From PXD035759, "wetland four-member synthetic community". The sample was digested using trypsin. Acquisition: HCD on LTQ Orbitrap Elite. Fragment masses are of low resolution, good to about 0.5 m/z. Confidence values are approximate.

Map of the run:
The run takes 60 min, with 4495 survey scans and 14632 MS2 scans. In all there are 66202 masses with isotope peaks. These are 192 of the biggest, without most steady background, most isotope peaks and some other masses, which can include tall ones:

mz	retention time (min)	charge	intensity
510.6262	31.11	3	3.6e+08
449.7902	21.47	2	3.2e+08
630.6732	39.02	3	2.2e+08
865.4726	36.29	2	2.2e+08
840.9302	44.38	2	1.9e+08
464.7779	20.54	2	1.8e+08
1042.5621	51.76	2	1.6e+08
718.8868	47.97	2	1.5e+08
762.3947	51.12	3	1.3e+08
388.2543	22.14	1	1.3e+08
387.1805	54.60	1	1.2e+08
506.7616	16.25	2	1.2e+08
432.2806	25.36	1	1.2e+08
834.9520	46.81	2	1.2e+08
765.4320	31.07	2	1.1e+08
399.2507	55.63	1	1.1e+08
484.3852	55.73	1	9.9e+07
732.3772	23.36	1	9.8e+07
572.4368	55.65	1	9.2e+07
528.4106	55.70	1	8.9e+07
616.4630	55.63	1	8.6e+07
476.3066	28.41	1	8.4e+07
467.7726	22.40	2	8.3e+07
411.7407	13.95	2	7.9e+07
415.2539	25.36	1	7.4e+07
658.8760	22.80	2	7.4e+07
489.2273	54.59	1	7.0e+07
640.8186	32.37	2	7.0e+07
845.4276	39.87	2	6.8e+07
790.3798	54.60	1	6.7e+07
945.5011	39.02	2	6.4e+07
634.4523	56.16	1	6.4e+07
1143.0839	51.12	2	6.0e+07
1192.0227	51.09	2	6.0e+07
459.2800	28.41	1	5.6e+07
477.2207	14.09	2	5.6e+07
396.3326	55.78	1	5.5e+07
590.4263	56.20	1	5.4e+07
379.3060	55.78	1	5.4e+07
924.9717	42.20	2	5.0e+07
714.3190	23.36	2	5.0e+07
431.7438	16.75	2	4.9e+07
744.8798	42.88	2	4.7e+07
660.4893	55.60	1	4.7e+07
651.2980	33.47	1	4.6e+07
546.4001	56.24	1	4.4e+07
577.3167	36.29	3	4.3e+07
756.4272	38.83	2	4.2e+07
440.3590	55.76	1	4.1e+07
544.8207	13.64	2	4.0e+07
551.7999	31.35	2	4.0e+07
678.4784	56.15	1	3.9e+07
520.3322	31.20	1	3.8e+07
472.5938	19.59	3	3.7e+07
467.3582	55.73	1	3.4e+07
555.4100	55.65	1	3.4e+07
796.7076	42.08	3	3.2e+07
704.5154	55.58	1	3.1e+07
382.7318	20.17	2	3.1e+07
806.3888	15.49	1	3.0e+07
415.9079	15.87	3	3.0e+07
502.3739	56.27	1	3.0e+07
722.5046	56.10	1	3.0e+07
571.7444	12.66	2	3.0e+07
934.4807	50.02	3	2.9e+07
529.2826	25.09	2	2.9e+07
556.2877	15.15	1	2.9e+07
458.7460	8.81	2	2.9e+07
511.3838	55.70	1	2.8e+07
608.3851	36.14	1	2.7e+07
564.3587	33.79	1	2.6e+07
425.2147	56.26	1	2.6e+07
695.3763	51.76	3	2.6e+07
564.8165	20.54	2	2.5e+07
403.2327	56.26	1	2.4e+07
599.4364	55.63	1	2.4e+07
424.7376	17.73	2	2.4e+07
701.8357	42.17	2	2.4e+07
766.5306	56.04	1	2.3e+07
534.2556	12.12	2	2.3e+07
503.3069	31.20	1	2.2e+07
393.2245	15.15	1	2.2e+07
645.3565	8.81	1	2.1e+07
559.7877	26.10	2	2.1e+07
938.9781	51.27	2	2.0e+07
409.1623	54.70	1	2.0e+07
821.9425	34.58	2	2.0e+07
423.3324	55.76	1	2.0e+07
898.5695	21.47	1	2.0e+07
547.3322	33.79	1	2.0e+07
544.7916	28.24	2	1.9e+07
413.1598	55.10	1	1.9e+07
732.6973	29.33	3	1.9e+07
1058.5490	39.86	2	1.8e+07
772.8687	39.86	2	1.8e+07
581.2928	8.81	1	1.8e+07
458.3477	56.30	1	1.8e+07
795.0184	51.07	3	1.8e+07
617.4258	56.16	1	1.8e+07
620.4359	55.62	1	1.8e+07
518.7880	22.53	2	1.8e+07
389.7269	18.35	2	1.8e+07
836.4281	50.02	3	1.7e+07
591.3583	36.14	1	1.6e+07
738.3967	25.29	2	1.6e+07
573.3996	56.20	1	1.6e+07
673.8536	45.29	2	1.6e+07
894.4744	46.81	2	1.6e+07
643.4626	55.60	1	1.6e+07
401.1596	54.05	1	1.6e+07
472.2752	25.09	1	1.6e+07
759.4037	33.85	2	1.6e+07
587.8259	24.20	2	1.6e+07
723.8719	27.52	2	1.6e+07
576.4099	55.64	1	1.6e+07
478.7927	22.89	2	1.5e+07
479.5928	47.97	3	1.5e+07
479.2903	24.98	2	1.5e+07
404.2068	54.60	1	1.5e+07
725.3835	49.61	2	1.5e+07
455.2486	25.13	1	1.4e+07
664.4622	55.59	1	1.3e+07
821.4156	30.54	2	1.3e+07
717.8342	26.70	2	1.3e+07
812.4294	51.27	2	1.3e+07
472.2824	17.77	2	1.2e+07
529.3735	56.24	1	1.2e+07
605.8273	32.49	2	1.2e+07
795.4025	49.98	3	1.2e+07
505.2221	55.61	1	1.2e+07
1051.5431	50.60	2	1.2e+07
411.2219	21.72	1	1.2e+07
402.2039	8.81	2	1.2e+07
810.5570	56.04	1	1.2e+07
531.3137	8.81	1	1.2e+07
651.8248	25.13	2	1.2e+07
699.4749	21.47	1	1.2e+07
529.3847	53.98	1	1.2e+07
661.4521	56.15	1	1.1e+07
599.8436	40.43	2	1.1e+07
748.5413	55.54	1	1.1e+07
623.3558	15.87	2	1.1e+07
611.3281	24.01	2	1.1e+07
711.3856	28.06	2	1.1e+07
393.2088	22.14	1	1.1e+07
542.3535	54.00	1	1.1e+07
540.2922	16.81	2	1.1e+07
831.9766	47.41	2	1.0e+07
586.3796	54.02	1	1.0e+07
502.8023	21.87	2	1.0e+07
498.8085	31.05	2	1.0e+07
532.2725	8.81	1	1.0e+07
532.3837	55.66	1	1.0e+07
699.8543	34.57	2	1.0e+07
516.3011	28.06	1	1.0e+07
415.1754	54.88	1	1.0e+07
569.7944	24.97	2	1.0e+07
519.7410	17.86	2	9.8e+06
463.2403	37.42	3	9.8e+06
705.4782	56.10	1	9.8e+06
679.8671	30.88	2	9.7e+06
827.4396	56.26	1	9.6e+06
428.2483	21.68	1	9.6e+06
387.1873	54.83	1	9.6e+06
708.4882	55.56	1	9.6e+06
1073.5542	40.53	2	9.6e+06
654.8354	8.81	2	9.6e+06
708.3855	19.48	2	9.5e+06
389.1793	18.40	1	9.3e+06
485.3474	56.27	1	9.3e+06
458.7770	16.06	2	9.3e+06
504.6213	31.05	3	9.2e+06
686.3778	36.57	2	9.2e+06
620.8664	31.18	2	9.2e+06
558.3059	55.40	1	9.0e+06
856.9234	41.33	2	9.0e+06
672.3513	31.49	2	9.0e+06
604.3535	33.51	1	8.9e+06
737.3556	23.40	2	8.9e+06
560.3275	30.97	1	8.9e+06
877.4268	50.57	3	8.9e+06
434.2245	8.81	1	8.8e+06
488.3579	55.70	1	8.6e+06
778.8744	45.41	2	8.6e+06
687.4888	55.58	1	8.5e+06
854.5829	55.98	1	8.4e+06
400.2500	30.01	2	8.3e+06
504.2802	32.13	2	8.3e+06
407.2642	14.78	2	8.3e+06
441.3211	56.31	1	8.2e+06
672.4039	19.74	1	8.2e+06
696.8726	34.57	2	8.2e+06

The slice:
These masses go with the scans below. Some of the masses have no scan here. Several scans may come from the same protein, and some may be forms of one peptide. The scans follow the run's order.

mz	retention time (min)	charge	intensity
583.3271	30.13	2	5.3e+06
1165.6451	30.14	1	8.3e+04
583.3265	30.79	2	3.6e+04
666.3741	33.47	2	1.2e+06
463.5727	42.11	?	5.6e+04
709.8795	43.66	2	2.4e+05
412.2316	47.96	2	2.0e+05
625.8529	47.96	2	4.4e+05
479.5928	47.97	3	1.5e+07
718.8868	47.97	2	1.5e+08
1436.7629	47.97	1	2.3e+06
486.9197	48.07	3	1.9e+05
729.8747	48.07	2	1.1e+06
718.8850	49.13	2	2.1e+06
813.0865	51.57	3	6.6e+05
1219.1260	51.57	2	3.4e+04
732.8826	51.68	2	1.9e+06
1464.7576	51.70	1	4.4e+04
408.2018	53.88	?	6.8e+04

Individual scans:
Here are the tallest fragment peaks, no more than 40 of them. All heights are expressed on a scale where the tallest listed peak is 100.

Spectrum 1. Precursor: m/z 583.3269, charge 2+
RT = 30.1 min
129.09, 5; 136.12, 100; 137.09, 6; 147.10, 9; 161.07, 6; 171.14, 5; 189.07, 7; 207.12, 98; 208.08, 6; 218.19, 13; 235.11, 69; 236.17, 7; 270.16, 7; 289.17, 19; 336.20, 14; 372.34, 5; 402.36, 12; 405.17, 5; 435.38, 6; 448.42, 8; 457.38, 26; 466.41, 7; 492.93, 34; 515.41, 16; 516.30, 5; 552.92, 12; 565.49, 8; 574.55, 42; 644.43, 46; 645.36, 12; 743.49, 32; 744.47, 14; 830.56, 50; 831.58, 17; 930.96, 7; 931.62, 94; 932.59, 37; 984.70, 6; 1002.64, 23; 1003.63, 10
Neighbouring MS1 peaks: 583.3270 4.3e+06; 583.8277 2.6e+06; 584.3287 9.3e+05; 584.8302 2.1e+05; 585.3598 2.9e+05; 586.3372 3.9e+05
Shortlist:
- YATSVELLAAK	99%
Annotated peaks:
ion	m/z
y1-H2O	129.09
y1	147.10
a2	207.12
y2	218.19
b2	235.11
y3	289.17
b3	336.20
y7++	372.34
y4	402.36
b4-H2O	405.17
y9-H2O++	457.38
y9++	466.41
y10-H2O++	492.93
y5	515.41
y5 isotope	516.30
p-H2O++	574.55
y6	644.43
y6 isotope	645.36
y7	743.49
y7 isotope	744.47
y8	830.56
y8 isotope	831.58
y9	931.62
y9 isotope	932.59
y10-H2O	984.70
y10	1002.64
y10 isotope	1003.63

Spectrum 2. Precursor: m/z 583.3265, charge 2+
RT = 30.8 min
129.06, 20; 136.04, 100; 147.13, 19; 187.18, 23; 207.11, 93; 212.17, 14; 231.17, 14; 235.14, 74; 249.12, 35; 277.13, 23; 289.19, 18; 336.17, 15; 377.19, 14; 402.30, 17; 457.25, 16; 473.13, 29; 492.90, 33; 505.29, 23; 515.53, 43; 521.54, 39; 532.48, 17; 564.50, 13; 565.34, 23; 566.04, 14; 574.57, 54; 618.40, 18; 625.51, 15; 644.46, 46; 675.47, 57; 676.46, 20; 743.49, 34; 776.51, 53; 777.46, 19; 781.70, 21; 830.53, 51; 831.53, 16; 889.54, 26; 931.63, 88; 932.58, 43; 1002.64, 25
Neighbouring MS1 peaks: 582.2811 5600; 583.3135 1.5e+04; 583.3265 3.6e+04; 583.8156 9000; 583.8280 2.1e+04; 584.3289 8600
The same precursor as scan 1. Recurring here: that scan's y3, y4, y5, y6, y7, y8, y9 and y10.
Shortlist:
- YATSVELLAAK	99%
Annotated peaks:
ion	m/z
y1-H2O	129.06
y1	147.13
a2	207.11
b2	235.14
y3	289.19
b3	336.17
y4	402.30
y5	515.53
p-H2O++	574.57
y6	644.46
y7	743.49
y8	830.53
y8 isotope	831.53
y9	931.63
y9 isotope	932.58
y10	1002.64

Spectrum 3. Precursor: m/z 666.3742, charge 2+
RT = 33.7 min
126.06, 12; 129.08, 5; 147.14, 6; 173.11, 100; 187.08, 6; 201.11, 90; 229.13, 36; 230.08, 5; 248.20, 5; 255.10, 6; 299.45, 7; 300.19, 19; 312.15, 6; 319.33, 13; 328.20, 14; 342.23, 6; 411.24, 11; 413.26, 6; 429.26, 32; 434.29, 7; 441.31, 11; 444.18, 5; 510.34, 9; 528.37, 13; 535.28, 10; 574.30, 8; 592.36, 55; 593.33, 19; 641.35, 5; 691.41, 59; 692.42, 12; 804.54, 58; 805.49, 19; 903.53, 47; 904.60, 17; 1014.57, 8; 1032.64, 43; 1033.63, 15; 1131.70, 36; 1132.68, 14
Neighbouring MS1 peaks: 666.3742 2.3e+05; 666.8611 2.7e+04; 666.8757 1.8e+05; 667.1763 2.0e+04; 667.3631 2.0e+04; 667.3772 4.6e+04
Shortlist:
- TVVEVLVGTDATK	99%
Annotated peaks:
ion	m/z
y1-H2O	129.08
y1	147.14
a2	173.11
b2	201.11
y2	248.20
b3	300.19
y3	319.33
b4-H2O	411.24
b4	429.26
y4	434.29
b5-H2O	510.34
b5	528.37
y5	535.28
y6-H2O	574.30
y6	592.36
y6 isotope	593.33
b6	641.35
y7	691.41
y7 isotope	692.42
y8	804.54
y8 isotope	805.49
y9	903.53
y9 isotope	904.60
y10-H2O	1014.57
y10	1032.64
y10 isotope	1033.63
y11	1131.70
y11 isotope	1132.68

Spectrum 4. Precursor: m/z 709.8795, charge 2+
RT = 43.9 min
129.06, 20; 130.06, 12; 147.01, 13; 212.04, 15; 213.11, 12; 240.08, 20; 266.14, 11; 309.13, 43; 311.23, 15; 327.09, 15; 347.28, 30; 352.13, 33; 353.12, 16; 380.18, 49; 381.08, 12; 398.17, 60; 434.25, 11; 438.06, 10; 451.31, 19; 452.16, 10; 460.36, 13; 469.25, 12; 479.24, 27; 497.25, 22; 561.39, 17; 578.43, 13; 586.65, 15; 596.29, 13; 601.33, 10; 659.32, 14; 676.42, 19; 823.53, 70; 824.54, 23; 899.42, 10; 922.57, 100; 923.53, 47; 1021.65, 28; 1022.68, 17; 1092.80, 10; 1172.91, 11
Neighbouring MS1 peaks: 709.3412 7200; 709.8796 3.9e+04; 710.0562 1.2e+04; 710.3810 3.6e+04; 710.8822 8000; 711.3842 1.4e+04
Shortlist:
- D(-h2o)AASAVVFDTLTVK	85%
- other	15%
Annotated peaks:
ion	m/z
y1-H2O	129.06
y1	147.01
a3	212.04
b3	240.08
b4-H2O	309.13
b4	327.09
y3	347.28
b5-H2O	380.18
b5-H2O isotope	381.08
b5	398.17
y4	460.36
a6	469.25
b6-H2O	479.24
b6	497.25
y5	561.39
b7	596.29
y6-NH3	659.32
y6	676.42
y7	823.53
y7 isotope	824.54
y8	922.57
y8 isotope	923.53
y9	1021.65
y9 isotope	1022.68
y10	1092.80

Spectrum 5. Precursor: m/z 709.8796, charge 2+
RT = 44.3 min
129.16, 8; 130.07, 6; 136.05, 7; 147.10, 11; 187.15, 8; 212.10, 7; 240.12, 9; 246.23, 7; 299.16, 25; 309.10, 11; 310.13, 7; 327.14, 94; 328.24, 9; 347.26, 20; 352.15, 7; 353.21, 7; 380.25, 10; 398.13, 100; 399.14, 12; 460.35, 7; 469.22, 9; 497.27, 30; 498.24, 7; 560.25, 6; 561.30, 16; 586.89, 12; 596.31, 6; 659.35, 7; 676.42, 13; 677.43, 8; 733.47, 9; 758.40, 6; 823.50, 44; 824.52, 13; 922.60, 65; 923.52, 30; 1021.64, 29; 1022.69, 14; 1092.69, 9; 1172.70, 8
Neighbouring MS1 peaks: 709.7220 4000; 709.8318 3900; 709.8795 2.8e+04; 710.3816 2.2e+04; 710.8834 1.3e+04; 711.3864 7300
Same precursor as scan 4 and at about the same time. The peaks in common include that scan's y3, y4, y5, y6, y7, y8, y9 and y10.
Shortlist:
- D(-h2o)AASAVVFDTLTVK	65%
- DAAS(-h2o)AVVFDTLTVK	15%
- other	20%
Annotated peaks (first sequence):
ion	m/z
y1-H2O	129.16
y1	147.10
a3	212.10
b3	240.12
y2	246.23
a4	299.16
b4-H2O	309.10
b4	327.14
y3	347.26
b5-H2O	380.25
b5	398.13
b5 isotope	399.14
y4	460.35
a6	469.22
b6	497.27
b6 isotope	498.24
y5	561.30
b7	596.31
y6-NH3	659.35
y6	676.42
y7	823.50
y7 isotope	824.52
y8	922.60
y8 isotope	923.52
y9	1021.64
y9 isotope	1022.69
y10	1092.69

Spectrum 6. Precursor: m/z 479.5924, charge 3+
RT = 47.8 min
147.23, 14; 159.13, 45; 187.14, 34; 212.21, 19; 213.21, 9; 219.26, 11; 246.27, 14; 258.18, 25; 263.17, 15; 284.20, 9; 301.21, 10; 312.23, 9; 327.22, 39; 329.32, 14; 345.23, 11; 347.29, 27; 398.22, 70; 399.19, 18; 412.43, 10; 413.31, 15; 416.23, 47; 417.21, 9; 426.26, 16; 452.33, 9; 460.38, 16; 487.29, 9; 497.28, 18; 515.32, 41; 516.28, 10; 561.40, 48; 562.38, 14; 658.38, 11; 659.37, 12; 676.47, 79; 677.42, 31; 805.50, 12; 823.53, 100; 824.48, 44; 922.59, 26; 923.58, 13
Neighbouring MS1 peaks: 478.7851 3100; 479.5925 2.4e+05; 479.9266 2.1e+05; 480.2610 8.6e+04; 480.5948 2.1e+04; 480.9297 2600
Against scan 4, the neutral mass is about 18.01 Da heavier. The peaks in common include scan 4's y1, y3, y4, y5, y6, y7 and y8. Shifted by that mass: that scan's b3 to 258.18, b4 to 345.23, b5 to 416.23, b6 to 515.32.
Shortlist:
- DAASAVVFDTLTVK	99%
Annotated peaks:
ion	m/z
y1	147.23
a2	159.13
b2	187.14
y2	246.27
b3	258.18
b4-H2O	327.22
y3-H2O	329.32
b4	345.23
y3	347.29
b5-H2O	398.22
b5-H2O isotope	399.19
y7++	412.43
b5	416.23
b5 isotope	417.21
y4	460.38
a6	487.29
b6-H2O	497.28
b6	515.32
b6 isotope	516.28
y5	561.40
y5 isotope	562.38
y6-H2O	658.38
y6	676.47
y6 isotope	677.42
y7-H2O	805.50
y7	823.53
y7 isotope	824.48
y8	922.59
y8 isotope	923.58

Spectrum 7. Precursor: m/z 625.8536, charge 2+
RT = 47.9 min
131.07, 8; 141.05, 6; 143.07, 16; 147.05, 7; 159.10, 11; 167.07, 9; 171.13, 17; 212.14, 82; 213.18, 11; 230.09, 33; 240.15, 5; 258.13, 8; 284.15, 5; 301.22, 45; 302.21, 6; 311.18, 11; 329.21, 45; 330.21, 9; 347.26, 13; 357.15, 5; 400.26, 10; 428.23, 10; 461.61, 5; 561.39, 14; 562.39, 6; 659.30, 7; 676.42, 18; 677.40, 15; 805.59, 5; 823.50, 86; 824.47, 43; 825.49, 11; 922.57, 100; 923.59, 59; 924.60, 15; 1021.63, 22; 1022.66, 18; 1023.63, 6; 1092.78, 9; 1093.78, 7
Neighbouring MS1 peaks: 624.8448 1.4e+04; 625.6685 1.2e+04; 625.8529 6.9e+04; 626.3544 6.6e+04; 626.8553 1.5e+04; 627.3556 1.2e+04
Against scan 6, this peptide measures about 186.06 Da lighter. The two peak together, so the shorter may have broken off the longer in the ion source. The peaks in common include that scan's y1, y3, y5, y6, y7 and y8. Moved by the same mass: that scan's b4 to 159.10 (b2 here), b5 to 230.09 (b3 here), b6 to 329.21 (b4 here).
Shortlist:
- ASAVVFDTLTVK	99%
Annotated peaks:
ion	m/z
a2	131.07
b2-H2O	141.05
y1	147.05
b2	159.10
b3-H2O	212.14
b3	230.09
a4	301.22
b4-H2O	311.18
b4	329.21
y3	347.26
a5	400.26
b5	428.23
y5	561.39
y5 isotope	562.39
y6-NH3	659.30
y6	676.42
y7-H2O	805.59
y7	823.50
y7 isotope	824.47
y8	922.57
y8 isotope	923.59
y9	1021.63
y10	1092.78
y10 isotope	1093.78

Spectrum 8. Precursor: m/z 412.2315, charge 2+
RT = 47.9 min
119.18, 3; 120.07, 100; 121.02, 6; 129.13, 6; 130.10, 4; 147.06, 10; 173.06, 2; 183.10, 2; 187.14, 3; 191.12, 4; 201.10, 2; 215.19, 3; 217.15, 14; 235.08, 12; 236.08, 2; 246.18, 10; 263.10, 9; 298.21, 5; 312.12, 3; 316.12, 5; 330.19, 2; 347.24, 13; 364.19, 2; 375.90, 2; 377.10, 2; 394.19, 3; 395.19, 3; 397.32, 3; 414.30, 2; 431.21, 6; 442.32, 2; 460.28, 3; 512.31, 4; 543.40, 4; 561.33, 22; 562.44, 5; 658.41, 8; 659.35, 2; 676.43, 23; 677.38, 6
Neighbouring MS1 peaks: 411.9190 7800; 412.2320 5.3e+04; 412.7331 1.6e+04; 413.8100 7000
Relative to scan 7, this peptide measures about 427.24 Da lighter. The two peak together, so the shorter may have broken off the longer in the ion source. The peaks in common include scan 7's y1, y3, y5 and y6.
Shortlist:
- FDTLTVK	99%
Annotated peaks:
ion	m/z
y1-H2O	129.13
y1	147.06
a2	235.08
y2	246.18
b2	263.10
y3-NH3	330.19
y3	347.24
b3	364.19
y4-H2O	442.32
y4	460.28
y5-H2O	543.40
y5	561.33
y5 isotope	562.44
y6-H2O	658.41
y6	676.43
b6	677.38

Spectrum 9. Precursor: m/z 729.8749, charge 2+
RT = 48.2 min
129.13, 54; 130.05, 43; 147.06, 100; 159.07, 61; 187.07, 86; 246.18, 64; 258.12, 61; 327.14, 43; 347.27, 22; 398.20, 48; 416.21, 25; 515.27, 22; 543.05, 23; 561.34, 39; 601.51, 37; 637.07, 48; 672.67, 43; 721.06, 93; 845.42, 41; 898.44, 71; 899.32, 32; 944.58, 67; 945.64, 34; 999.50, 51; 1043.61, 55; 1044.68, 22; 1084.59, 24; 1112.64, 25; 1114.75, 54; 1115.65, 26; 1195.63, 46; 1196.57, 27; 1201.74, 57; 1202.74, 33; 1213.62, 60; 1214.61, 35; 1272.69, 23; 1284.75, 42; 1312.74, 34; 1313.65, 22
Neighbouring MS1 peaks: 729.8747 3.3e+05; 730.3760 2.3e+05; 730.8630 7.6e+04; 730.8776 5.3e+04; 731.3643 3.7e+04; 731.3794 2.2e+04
Relative to scan 6, the neutral mass is about 21.98 Da heavier. The peaks in common include scan 6's b2, b3, b5, b6, y1, y2, y3 and y5. Shifted by that mass: that scan's y7 to 845.42, y8 to 944.58.
Shortlist:
- DAASAVVFDTLTVK + a sodium ion in place of a proton (+21.982 Da) (site open)	90%
Annotated peaks:
ion	m/z
y1-H2O	129.13
y1	147.06
a2	159.07
b2	187.07
y2	246.18
b3	258.12
b4-H2O	327.14
y3	347.27
b5-H2O	398.20
b5	416.21
b6	515.27
y5	561.34
y11++	601.51
y12++	637.07
y13++	672.67
p-H2O++	721.06
y7	845.42
b9	898.44
b9 isotope	899.32
y8	944.58
y8 isotope	945.64
b10	999.50
y9	1043.61
y9 isotope	1044.68
a11	1084.59
b11	1112.64
y10	1114.75
y10 isotope	1115.65
b12-H2O	1195.63
b12-H2O isotope	1196.57
y11	1201.74
y11 isotope	1202.74
b12	1213.62
b12 isotope	1214.61
y12	1272.69
b13	1312.74
b13 isotope	1313.65

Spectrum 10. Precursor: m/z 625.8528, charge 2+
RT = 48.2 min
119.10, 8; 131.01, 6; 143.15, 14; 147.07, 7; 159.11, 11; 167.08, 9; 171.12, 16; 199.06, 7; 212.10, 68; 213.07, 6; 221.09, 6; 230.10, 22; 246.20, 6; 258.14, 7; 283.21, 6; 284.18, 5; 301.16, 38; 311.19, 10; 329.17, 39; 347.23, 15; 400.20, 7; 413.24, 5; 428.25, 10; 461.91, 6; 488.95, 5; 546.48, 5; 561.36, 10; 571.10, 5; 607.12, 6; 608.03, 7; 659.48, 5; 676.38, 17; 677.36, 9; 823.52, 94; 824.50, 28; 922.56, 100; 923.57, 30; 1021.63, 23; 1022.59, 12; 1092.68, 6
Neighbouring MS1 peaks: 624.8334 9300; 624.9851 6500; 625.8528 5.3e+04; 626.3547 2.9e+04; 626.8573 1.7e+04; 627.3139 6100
Same precursor as scan 7 and at about the same time. Recurring here: scan 7's y1, y3, y5, y6, y7, y8, y9 and y10.
Shortlist:
- ASAVVFDTLTVK	99%
Annotated peaks:
ion	m/z
a2	131.01
y1	147.07
b2	159.11
b3-H2O	212.10
b3	230.10
y2	246.20
a4	301.16
b4-H2O	311.19
b4	329.17
y3	347.23
a5	400.20
b5	428.25
y8++	461.91
y5	561.36
y6-NH3	659.48
y6	676.38
y6 isotope	677.36
y7	823.52
y7 isotope	824.50
y8	922.56
y8 isotope	923.57
y9	1021.63
y9 isotope	1022.59
y10	1092.68

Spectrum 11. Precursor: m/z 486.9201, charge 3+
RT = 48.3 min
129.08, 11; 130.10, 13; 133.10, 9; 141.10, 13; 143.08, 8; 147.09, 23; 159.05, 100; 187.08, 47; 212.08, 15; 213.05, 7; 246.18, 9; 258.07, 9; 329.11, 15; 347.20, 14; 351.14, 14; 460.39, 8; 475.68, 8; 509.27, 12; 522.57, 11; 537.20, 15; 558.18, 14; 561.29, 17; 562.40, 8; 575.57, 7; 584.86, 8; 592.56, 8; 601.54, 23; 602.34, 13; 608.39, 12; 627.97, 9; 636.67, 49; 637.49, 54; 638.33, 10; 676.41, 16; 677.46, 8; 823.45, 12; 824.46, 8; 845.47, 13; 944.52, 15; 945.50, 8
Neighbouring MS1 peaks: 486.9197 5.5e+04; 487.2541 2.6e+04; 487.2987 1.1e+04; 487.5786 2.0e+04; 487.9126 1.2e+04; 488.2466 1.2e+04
The same neutral mass as scan 9, at another charge and at about the same time. The peaks in common include scan 9's y1, y2, y3, y5, y7, y8, y11++ and y12++.
Shortlist:
- DAASAVVFDTLTVK with a sodium ion in place of a proton (+21.982 Da) (unlocalised)	90%
Annotated peaks:
ion	m/z
y1-H2O	129.08
y1-NH3	130.10
y1	147.09
a2	159.05
b2	187.08
y2	246.18
b3	258.07
y3	347.20
y4	460.39
y9++	522.57
y10++	558.18
y5	561.29
y5 isotope	562.40
y11-H2O++	592.56
y11++	601.54
y12-H2O++	627.97
y12++	636.67
y7	845.47
y8	944.52
y8 isotope	945.50

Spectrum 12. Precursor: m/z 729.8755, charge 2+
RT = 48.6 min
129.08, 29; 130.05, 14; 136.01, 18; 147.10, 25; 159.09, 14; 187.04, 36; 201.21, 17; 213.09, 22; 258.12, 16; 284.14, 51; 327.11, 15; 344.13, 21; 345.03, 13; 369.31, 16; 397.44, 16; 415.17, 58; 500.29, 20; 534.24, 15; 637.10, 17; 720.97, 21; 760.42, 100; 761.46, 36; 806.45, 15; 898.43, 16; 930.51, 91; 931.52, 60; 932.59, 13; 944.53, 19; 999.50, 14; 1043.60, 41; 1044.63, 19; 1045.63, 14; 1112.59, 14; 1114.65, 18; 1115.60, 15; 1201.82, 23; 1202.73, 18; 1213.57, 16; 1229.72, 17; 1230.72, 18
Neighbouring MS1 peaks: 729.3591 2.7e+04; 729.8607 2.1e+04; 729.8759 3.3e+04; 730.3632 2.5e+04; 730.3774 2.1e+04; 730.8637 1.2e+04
The same precursor as scan 9 and at about the same time. Recurring here: scan 9's b10, b11, b12, y1, y8, y9, y10 and y12++.
Shortlist:
- DAASAVVFDTLTVK plus a sodium ion in place of a proton (+21.982 Da), site not determined	90%
Annotated peaks:
ion	m/z
y1-H2O	129.08
y1	147.10
a2	159.09
b2	187.04
b3	258.12
b4-H2O	327.11
y12++	637.10
p-H2O++	720.97
b9	898.43
y8	944.53
b10	999.50
y9	1043.60
y9 isotope	1044.63
b11	1112.59
y10	1114.65
y10 isotope	1115.60
b12	1213.57

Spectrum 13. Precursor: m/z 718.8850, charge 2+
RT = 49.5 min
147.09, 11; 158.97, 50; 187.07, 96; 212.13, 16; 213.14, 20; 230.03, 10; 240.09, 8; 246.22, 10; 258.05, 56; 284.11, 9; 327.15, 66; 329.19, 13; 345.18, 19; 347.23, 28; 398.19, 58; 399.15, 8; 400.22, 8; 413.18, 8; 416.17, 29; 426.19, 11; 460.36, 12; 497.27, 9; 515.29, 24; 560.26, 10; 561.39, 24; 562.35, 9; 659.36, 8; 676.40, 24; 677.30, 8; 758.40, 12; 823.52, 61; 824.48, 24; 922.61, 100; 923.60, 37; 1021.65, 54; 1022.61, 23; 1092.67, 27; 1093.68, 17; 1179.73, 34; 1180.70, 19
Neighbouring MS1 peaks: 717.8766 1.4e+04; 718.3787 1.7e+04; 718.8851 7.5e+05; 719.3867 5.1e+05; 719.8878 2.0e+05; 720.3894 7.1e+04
The same neutral mass as scan 6, at another charge, but 2 min later. The peaks in common include scan 6's y1, y2, y3, y4, y5, y6, y7 and y8.
Shortlist:
- DAASAVVFDTLTVK	99%
Annotated peaks:
ion	m/z
y1	147.09
a2	158.97
b2	187.07
a3	230.03
b3-H2O	240.09
y2	246.22
b3	258.05
b4-H2O	327.15
y3-H2O	329.19
b4	345.18
y3	347.23
b5-H2O	398.19
b5-H2O isotope	399.15
b5	416.17
y4	460.36
b6-H2O	497.27
b6	515.29
y5	561.39
y5 isotope	562.35
y6-NH3	659.36
y6	676.40
y6 isotope	677.30
y7	823.52
y7 isotope	824.48
y8	922.61
y8 isotope	923.60
y9	1021.65
y9 isotope	1022.61
y10	1092.67
y10 isotope	1093.68
y11	1179.73
y11 isotope	1180.70

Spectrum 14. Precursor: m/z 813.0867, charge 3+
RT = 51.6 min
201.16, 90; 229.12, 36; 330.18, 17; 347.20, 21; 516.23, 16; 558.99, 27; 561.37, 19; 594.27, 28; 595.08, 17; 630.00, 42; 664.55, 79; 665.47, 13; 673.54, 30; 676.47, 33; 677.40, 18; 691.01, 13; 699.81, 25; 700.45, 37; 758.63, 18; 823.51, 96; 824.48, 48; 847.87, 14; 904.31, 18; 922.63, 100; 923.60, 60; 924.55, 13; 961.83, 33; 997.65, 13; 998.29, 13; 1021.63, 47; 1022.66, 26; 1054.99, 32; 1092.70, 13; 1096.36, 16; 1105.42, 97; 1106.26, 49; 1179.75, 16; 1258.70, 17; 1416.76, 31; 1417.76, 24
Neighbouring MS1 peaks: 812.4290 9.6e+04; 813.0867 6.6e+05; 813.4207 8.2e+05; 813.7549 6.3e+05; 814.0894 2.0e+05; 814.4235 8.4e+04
Compared with scan 13, this peptide measures about 1000.48 Da heavier. Shared peaks include that scan's y3, y5, y6, y7, y8, y9, y10 and y11. Moved by the same mass: scan 13's b3 to 1258.70 (b12 here), b5 to 1416.76 (b14 here).
Shortlist:
- DITDADLTRDAASAVVFDTLTVK	99%
Annotated peaks:
ion	m/z
a2	201.16
b2	229.12
b3	330.18
y3	347.20
b5	516.23
b10++	558.99
y5	561.37
b11++	594.27
b12++	630.00
b13-H2O++	664.55
b13++	673.54
y6	676.47
y6 isotope	677.40
b14-H2O++	699.81
b15++	758.63
y7	823.51
y7 isotope	824.48
y16++	847.87
y17++	904.31
y8	922.63
y8 isotope	923.60
y18++	961.83
y9	1021.63
y9 isotope	1022.66
y20++	1054.99
y10	1092.70
y21-H2O++ or b21++	1096.36
y21++	1105.42
y11	1179.75
b12	1258.70
b14	1416.76
b14 isotope	1417.76

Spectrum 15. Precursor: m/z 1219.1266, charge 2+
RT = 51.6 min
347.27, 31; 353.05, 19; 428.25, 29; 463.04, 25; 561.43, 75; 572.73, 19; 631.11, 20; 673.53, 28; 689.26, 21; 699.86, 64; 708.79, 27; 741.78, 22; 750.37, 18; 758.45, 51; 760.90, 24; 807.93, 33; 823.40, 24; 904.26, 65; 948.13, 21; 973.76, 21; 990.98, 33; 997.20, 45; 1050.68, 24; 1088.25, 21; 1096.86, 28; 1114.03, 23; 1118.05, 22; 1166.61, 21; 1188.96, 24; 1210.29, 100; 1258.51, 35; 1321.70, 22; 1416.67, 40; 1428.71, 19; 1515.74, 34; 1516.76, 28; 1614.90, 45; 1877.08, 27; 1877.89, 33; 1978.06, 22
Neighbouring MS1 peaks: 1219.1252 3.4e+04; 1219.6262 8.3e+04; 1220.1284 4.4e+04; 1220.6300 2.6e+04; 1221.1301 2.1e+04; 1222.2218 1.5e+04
Same neutral mass as scan 14, in a different charge state and at about the same time. Shared peaks include scan 14's b12, b13++, b14, b15++, y3, y5, y7 and y17++.
Shortlist:
- DITDADLTRDAASAVVFDTLTVK	99%
Annotated peaks:
ion	m/z
y3	347.27
y5	561.43
b6	631.11
b13++	673.53
b14++	708.79
b15++	758.45
b16++	807.93
y7	823.40
y17++	904.26
y19++	997.20
p-H2O++	1210.29
b12	1258.51
y13	1321.70
b14	1416.67
b15	1515.74
b15 isotope	1516.76
b16	1614.90
b18	1877.08
b18 isotope	1877.89
b19	1978.06

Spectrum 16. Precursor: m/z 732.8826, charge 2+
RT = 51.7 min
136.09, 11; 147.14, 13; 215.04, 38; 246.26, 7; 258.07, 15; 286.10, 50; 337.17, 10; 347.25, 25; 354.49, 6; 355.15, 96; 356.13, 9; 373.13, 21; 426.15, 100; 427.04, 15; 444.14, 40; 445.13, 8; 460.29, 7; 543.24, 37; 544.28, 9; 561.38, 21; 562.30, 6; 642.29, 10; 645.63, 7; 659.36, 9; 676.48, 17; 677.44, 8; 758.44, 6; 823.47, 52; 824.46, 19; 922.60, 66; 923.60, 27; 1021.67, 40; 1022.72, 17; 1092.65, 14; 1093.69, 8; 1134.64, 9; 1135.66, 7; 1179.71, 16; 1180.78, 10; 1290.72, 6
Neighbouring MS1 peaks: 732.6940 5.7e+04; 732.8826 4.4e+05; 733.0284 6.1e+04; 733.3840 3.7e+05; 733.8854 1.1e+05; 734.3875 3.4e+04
Against scan 13, this peptide measures about 28.00 Da heavier. Shared peaks include scan 13's y4, y5, y6, y7, y8, y9, y10 and y11. Shifted by that mass: scan 13's b2 to 215.04, b3 to 286.10, b4 to 373.13, b5 to 444.14, b6 to 543.24.
Shortlist:
- (fo)-DAASAVVFDTLTVK	90%
Annotated peaks:
ion	m/z
y1	147.14
b2	215.04
y2	246.26
a3	258.07
b3	286.10
y3	347.25
b4-H2O	355.15
b4-H2O isotope	356.13
b4	373.13
b5-H2O	426.15
b5-H2O isotope	427.04
b5	444.14
b5 isotope	445.13
y4	460.29
b6	543.24
b6 isotope	544.28
y5	561.38
y5 isotope	562.30
b7	642.29
y6-NH3	659.36
y6	676.48
y6 isotope	677.44
y7	823.47
y7 isotope	824.46
y8	922.60
y8 isotope	923.60
y9	1021.67
y9 isotope	1022.72
y10	1092.65
y10 isotope	1093.69
y11	1179.71
y11 isotope	1180.78
a13	1290.72

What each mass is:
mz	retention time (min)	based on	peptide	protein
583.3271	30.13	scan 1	YATSVELLAAK	SLH domain-containing protein (B8I1Q1)
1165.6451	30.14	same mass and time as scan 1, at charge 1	YATSVELLAAK	SLH domain-containing protein (B8I1Q1)
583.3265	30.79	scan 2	YATSVELLAAK	SLH domain-containing protein (B8I1Q1)
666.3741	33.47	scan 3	TVVEVLVGTDATK	SLH domain-containing protein (B8I1Q1)
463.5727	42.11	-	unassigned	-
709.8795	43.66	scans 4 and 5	D(-h2o)AASAVVFDTLTVK	SLH domain-containing protein (B8I1Q1)
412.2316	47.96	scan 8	FDTLTVK	SLH domain-containing protein (B8I1Q1)
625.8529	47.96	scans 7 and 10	ASAVVFDTLTVK	SLH domain-containing protein (B8I1Q1)
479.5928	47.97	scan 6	DAASAVVFDTLTVK	SLH domain-containing protein (B8I1Q1)
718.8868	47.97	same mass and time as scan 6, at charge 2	DAASAVVFDTLTVK	SLH domain-containing protein (B8I1Q1)
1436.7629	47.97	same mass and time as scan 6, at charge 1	DAASAVVFDTLTVK	SLH domain-containing protein (B8I1Q1)
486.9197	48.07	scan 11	DAASAVVFDTLTVK plus a sodium ion in place of a proton (+21.982 Da), site not determined	SLH domain-containing protein (B8I1Q1)
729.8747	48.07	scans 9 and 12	DAASAVVFDTLTVK with a sodium ion in place of a proton (+21.982 Da) (unlocalised)	SLH domain-containing protein (B8I1Q1)
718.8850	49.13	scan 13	DAASAVVFDTLTVK	SLH domain-containing protein (B8I1Q1)
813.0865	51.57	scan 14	DITDADLTRDAASAVVFDTLTVK	SLH domain-containing protein (B8I1Q1)
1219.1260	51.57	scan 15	DITDADLTRDAASAVVFDTLTVK	SLH domain-containing protein (B8I1Q1)
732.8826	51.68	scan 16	(fo)-DAASAVVFDTLTVK	SLH domain-containing protein (B8I1Q1)
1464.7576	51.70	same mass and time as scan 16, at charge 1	(fo)-DAASAVVFDTLTVK	SLH domain-containing protein (B8I1Q1)
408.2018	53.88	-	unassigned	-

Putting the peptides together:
- Scans 1, 2, 3, 4, 6, 7, 8, 9, 10, 11, 12, 13, 14, 15 and 16: 6 peptides of SLH domain-containing protein (Ccel_3398, B8I1Q1). These scans cover residues 149-159, 171-193 and 200-212 of its 974 residues. Scan 5 may belong here too.